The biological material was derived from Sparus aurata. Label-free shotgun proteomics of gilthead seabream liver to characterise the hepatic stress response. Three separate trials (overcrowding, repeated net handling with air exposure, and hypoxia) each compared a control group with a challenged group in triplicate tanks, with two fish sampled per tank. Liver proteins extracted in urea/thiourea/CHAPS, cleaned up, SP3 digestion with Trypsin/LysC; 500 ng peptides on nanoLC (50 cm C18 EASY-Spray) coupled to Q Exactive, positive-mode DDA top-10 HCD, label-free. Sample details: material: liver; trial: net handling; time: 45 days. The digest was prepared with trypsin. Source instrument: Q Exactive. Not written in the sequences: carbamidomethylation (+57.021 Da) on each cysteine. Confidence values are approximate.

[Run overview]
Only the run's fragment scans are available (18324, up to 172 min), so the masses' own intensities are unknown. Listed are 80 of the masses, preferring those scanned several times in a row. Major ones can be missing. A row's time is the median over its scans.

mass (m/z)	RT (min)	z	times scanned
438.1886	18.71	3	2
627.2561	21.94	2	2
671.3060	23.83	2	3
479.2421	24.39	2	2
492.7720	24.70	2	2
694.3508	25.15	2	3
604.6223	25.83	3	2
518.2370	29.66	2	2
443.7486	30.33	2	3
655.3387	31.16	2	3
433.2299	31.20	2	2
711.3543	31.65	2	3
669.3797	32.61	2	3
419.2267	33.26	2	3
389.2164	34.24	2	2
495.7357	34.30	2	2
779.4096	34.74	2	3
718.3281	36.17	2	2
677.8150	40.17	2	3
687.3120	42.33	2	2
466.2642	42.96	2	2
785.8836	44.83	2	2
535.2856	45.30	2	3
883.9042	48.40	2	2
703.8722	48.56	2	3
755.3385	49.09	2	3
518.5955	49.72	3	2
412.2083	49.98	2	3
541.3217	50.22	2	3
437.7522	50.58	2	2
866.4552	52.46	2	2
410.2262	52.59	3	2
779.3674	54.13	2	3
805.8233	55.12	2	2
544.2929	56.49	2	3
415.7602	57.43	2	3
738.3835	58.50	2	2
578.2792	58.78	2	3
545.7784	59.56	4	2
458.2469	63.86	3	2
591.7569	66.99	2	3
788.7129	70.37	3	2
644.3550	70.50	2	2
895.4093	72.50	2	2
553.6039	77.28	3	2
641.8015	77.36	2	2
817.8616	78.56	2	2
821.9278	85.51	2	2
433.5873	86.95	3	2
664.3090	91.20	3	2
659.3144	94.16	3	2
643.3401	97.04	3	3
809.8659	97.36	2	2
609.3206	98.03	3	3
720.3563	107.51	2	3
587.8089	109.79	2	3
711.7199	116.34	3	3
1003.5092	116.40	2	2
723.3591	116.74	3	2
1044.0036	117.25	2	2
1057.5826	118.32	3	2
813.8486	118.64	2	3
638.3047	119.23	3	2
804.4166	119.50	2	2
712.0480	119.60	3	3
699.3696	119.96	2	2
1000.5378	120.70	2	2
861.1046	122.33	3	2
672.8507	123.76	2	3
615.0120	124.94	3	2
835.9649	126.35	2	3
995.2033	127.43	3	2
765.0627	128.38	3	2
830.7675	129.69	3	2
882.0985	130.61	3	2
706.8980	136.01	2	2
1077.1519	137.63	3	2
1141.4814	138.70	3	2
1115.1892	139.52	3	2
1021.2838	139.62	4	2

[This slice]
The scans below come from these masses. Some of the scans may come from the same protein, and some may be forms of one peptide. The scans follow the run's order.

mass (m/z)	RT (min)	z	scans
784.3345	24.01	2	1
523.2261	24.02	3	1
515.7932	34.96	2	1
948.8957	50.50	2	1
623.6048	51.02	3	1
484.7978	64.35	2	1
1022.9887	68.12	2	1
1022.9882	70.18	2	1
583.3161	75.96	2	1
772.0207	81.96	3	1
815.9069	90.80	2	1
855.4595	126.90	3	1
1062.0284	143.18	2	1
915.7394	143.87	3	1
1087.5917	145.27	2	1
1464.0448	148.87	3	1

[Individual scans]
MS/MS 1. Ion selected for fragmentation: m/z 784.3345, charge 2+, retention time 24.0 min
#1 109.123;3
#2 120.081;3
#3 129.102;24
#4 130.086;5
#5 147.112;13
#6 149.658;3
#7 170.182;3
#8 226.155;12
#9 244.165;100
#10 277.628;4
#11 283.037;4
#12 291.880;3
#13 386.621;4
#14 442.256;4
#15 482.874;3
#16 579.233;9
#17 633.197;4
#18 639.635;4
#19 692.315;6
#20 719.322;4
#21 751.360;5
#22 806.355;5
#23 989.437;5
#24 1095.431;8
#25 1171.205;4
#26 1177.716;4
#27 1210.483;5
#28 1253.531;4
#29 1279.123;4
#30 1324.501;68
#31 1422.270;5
Best match: FRCDINCENDPK - 0.99
Identified fragments: 120.081: imm. F; 129.102: y1-H2O; 130.086: y1-NH3; 147.112: y1; 226.155: y2-H2O; 244.165: y2; 579.233: b4; 692.315: b5; 806.355: b6; 989.437: y8; 1095.431: b8; 1324.501: b10

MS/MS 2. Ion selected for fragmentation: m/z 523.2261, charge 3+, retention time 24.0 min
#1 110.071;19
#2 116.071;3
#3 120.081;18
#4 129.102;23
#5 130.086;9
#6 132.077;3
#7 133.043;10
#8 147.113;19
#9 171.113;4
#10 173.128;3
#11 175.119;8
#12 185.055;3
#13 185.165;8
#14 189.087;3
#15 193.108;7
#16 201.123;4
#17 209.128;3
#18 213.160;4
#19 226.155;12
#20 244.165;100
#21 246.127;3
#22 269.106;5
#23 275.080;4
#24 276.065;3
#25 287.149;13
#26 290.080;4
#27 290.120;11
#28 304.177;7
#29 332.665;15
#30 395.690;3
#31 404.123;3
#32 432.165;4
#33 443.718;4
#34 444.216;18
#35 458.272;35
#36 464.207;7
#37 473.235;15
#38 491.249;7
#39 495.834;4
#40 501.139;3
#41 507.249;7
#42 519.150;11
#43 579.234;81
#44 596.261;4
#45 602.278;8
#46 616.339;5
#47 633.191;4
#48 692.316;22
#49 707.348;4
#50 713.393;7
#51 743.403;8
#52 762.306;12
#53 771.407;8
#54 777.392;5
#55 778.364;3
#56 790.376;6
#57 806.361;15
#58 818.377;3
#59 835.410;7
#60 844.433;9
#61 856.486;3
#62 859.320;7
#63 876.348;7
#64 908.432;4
The same neutral mass as scan 1, at another charge and at about the same time. Recurring here: scan 1's b4, b5, b6, y1 and y2.
Best match: FRCDINCENDPK - 0.99
Identified fragments: 120.081: imm. F; 129.102: y1-H2O; 130.086: y1-NH3; 133.043: imm. C(cam); 147.113: y1; 226.155: y2-H2O; 244.165: y2; 275.080: int(NC); 276.065: int(CD); 287.149: b2-NH3; 290.080: int(CE); 290.120: b4++; 304.177: b2; 404.123: int(NCE); 432.165: int(RCD); 464.207: b3; 473.235: y4; 519.150: int(CEND); 579.234: b4; 602.278: y5; 692.316: b5; 762.306: y6; 778.364: a6; 806.361: b6; 859.320: y7-NH3; 876.348: y7

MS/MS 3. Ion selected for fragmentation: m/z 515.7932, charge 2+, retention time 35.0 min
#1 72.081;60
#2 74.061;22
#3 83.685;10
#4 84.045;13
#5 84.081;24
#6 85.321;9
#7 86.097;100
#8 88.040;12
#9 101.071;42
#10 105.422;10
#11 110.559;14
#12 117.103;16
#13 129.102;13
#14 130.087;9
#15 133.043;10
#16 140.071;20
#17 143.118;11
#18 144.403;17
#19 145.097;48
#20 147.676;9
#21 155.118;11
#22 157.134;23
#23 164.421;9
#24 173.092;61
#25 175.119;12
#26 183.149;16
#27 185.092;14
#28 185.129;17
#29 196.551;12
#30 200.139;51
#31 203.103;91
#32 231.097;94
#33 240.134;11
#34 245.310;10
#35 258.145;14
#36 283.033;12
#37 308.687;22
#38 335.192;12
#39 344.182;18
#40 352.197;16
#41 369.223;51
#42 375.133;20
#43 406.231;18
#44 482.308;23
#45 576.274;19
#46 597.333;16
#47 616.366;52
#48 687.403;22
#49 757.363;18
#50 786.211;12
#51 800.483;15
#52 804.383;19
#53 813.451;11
Best match: TEIAPIATSK - 0.99
Identified fragments: 74.061: a1; 84.045: imm. E-H2O; 84.081: imm. K-NH3; 86.097: imm. L/I; 129.102: y1-H2O; 130.087: y1-NH3; 203.103: a2; 231.097: b2; 308.687: y6++; 335.192: y3; 344.182: b3; 406.231: y4; 616.366: y6; 687.403: y7; 800.483: y8
Likely also present: TAVCDIPPR, 2+, precursor 514.76. Ions: 173.092: b2; 175.119: y1; 369.223: y3; 482.308: y4; 597.333: y5; 757.363: y6

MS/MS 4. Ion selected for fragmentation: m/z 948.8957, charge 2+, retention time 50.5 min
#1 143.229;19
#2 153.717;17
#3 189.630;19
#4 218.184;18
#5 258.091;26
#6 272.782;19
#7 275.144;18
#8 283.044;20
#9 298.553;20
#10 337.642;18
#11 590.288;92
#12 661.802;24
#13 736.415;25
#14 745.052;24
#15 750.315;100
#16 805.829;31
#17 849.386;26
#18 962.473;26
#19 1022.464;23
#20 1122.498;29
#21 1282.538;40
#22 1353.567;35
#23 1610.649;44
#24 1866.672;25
Best match: GQTPCACCLVCPSSGSR - 0.99
Identified fragments: 258.091: int(PC); 590.288: y6; 750.315: y7; 805.829: y14++; 849.386: y8; 962.473: y9; 1122.498: y10; 1282.538: y11; 1353.567: y12; 1610.649: y14

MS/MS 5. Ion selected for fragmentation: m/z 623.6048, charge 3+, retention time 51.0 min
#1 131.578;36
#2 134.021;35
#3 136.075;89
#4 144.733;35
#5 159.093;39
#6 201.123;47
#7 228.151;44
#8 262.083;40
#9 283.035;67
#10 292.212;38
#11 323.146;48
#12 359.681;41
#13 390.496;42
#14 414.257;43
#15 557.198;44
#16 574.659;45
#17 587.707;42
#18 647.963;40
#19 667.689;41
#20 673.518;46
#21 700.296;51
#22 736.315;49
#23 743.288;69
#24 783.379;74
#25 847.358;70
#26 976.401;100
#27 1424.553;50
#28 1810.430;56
Best match: GAGHPCYLDDPDTWHK - 0.90
Identified fragments: 136.075: imm. Y; 159.093: imm. W; 323.146: b4; 700.296: b13++; 743.288: b7; 783.379: y6

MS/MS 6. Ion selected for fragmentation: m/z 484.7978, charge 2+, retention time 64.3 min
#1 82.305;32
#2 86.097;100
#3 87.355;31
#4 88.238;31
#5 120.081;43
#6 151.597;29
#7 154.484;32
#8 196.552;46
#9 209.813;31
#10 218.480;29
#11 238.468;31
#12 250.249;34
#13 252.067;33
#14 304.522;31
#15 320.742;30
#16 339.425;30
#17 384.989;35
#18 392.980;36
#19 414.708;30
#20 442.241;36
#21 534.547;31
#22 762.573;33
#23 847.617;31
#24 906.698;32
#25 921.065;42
Best match: RADVIPGLK - 0.60
Identified fragments: 86.097: imm. L/I; 442.241: b4

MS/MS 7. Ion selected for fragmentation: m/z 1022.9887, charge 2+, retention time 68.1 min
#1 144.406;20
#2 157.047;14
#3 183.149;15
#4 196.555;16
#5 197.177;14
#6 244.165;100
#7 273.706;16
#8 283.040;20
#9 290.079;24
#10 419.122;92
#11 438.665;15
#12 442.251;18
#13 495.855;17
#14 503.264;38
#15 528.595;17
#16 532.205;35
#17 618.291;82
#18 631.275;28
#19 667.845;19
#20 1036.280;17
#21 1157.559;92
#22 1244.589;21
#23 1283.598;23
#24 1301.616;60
Best match: IVCEELGSPANSAVN(+0.98)CVPK - 0.90
Identified fragments: 244.165: y2; 290.079: int(CE); 419.122: int(CEE); 503.264: y4; 532.205: int(CEEL); 618.291: y5; 631.275: b5; 1157.559: y11; 1244.589: y12; 1283.598: y13-H2O; 1301.616: y13

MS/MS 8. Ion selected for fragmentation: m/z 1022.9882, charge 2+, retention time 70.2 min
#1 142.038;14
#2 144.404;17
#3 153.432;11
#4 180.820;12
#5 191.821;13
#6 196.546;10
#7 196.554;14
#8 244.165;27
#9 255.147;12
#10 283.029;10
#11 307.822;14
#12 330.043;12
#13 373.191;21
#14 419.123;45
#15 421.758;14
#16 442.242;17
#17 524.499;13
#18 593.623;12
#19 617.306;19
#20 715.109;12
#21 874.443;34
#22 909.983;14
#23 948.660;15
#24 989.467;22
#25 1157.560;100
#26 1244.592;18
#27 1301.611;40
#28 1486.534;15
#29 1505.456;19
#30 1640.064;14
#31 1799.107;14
The same precursor as scan 7, but 2 min later. A modification may sit on another residue here, which would move the fragments between the two sites. The peaks in common include that scan's y2, y11, y12 and y13.
Best match: IVCEELGSPAN(+0.98)SAVNCVPK - 0.90
Identified fragments: 244.165: y2; 373.191: b3; 419.123: int(CEE); 617.306: y5; 874.443: y8; 989.467: y9; 1157.560: y11; 1244.592: y12; 1301.611: y13

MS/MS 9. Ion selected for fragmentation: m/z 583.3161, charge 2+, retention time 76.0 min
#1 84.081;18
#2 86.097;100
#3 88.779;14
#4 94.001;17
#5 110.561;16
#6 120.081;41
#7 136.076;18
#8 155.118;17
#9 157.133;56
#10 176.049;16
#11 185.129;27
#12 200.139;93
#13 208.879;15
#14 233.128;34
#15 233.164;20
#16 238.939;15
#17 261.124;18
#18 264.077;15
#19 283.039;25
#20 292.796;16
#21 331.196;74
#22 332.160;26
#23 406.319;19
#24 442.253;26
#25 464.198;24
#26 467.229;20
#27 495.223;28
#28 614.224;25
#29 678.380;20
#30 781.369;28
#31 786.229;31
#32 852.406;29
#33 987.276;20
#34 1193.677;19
Best match: no peptide assigned

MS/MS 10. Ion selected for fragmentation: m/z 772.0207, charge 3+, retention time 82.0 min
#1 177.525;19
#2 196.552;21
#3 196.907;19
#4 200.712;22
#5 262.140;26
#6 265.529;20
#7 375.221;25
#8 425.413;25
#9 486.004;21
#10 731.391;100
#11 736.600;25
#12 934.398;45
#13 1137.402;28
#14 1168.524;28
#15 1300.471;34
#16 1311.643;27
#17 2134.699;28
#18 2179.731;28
Best match: LGIYGDMGTHTCGGYPGTTLDK - 0.60
Identified fragments: 262.140: y2; 375.221: y3; 731.391: y7; 934.398: y18++; 1168.524: y11

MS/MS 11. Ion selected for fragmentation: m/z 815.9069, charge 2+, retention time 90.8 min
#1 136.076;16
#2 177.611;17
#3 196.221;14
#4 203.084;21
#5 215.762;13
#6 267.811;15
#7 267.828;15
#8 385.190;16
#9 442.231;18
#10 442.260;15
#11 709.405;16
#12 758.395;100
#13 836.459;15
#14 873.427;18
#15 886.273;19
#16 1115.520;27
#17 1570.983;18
Best match: MAISINQDPMGIQGR - 0.90
Identified fragments: 203.084: b2; 385.190: b4-H2O; 758.395: b7; 873.427: b8; 1115.520: y10

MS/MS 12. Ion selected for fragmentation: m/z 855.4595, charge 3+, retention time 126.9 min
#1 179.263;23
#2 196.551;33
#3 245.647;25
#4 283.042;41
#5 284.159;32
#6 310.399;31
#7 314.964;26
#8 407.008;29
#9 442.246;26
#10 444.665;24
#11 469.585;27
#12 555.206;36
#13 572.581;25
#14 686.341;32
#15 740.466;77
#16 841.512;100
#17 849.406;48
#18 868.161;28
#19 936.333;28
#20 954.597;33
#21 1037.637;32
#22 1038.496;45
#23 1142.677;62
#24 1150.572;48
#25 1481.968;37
Best match: RSAEELYTSLGNTSTITPLLLER - 0.90
Identified fragments: 686.341: b6; 740.466: y6; 841.512: y7; 849.406: b7; 954.597: y8; 1037.637: y9-H2O; 1142.677: y10; 1150.572: b10

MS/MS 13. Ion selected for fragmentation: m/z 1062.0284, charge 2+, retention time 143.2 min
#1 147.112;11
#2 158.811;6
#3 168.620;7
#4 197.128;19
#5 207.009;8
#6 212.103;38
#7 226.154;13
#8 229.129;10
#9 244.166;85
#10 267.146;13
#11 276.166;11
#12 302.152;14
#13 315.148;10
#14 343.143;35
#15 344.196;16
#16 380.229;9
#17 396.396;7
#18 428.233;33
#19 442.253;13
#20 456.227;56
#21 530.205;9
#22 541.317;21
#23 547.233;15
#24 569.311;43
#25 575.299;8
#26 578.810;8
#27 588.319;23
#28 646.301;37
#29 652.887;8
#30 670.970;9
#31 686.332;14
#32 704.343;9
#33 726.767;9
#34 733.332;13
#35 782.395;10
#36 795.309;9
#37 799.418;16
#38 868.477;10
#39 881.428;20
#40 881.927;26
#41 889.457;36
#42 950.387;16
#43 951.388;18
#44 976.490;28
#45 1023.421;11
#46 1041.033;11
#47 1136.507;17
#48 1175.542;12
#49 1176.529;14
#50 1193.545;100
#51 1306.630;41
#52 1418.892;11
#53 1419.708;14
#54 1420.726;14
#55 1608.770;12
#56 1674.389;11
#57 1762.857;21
Best match: LTFPGGMLIGCSPGFMNVPK - 0.99
Identified fragments: 147.112: y1; 197.128: b2-H2O; 212.103: int(PGG); 226.154: y2-H2O; 244.166: y2; 302.152: int(FPG); 343.143: int(PGGM); 344.196: b3-H2O; 456.227: int(PGGML); 547.233: int(PGFMN); 569.311: int(PGGMLI); 588.319: y5; 646.301: int(PGFMNV); 686.332: b7-H2O; 704.343: b7; 799.418: b8-H2O; 881.428: y17++; 881.927: y17++ M+1; 889.457: y8; 976.490: y9; 1175.542: y11-H2O; 1176.529: y11-NH3; 1193.545: y11; 1306.630: y12; 1419.708: y13

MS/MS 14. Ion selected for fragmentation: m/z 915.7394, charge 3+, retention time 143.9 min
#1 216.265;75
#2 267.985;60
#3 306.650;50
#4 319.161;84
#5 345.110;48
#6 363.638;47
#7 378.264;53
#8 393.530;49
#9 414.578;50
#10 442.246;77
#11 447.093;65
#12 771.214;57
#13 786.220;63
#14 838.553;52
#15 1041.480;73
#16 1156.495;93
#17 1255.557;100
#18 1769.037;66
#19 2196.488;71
Best match: WSPSTLEEVSDQMVDQCFSSLGDK - 0.60
Identified fragments: 319.161: y3; 1041.480: y9; 1156.495: y10; 1255.557: y11

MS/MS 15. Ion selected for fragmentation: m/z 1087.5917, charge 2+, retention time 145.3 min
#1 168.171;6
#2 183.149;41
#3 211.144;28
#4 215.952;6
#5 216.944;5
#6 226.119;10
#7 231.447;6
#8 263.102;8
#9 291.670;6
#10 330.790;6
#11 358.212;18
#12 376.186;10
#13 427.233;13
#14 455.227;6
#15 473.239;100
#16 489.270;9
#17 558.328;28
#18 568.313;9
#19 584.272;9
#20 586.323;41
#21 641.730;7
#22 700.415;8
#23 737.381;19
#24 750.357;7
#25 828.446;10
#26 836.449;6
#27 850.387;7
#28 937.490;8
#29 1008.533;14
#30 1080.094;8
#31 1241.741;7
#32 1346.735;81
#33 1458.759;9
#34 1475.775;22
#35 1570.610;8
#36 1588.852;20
Best match: PLFDIIEPQLATVNEYALK - 0.99
Identified fragments: 183.149: a2; 211.144: b2; 226.119: int(PQ); 263.102: int(FD); 358.212: b3; 376.186: int(LFD); 455.227: b4-H2O; 473.239: b4; 489.270: int(LFDI); 558.328: a5; 568.313: b5-H2O; 586.323: b5; 737.381: y6; 828.446: b7; 836.449: y7; 937.490: y8; 1008.533: y9; 1346.735: y12; 1475.775: y13; 1588.852: y14

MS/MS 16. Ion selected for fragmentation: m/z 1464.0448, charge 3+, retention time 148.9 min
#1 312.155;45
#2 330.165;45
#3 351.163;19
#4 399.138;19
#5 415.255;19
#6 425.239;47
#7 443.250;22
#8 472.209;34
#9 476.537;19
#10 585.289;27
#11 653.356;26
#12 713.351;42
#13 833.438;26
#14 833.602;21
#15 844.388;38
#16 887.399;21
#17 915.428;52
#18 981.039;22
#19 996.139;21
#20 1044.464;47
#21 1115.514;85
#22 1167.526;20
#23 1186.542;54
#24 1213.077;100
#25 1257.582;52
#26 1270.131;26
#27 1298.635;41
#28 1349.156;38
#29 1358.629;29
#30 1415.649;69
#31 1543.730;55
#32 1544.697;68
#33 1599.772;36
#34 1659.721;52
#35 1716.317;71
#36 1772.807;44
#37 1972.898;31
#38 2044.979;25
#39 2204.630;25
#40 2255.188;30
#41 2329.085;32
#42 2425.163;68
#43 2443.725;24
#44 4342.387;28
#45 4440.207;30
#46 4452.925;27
Best match: LESLLNYQTMICDITGLPVANASLLDEGTAAAEAMQLCHR - 0.90
Identified fragments: 312.155: b3-H2O; 330.165: b3; 415.255: a4; 425.239: b4-H2O; 443.250: b4; 472.209: y3; 585.289: y4; 653.356: b6-NH3; 713.351: y5; 833.438: b7; 844.388: y6; 915.428: y7; 1044.464: y8; 1115.514: y9; 1186.542: y10; 1213.077: y23++; 1257.582: y11; 1358.629: y12; 1415.649: y13; 1544.697: y14; 1659.721: y15; 1772.807: y16; 1972.898: y18; 2425.163: y23

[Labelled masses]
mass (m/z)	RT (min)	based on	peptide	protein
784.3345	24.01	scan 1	FRCDINCENDPK	NAGA
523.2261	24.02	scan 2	FRCDINCENDPK	NAGA
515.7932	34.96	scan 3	TEIAPIATSK	COPG2
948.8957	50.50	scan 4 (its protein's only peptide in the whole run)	GQTPCACCLVCPSSGSR	KHK (rests on one peptide)
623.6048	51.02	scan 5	GAGHPCYLDDPDTWHK	ABHD14B
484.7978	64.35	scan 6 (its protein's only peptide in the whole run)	RADVIPGLK (uncertain)	G-protein coupled receptors family 3 profile domain-containing protein (A0A671U609), if the peptide is right (rests on one peptide)
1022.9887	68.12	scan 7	IVCEELGSPANSAVN(+0.98)CVPK	efcab7
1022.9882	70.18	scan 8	IVCEELGSPAN(+0.98)SAVNCVPK	efcab7
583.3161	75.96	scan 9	not assigned	-
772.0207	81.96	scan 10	LGIYGDMGTHTCGGYPGTTLDK (uncertain)	NAGA, if the peptide is right
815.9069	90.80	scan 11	MAISINQDPMGIQGR	NAGA
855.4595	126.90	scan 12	RSAEELYTSLGNTSTITPLLLER	plin3
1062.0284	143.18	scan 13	LTFPGGMLIGCSPGFMNVPK	ETFDH
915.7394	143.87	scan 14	WSPSTLEEVSDQMVDQCFSSLGDK (uncertain)	HIBCH, if the peptide is right
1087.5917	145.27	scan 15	PLFDIIEPQLATVNEYALK	plin3
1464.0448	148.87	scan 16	LESLLNYQTMICDITGLPVANASLLDEGTAAAEAMQLCHR	GLDC

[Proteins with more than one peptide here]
- Scans 1, 2 and 11: 2 peptides of Alpha-galactosidase (NAGA, A0A671WXG3). These scans cover residues 37-48 and 303-317 of its 435 residues. Scan 10 may belong here too.
- Scans 12 and 15: 2 peptides of Perilipin (plin3, A0A671XBN6). These scans cover residues 80-98 and 351-373 of its 426 residues.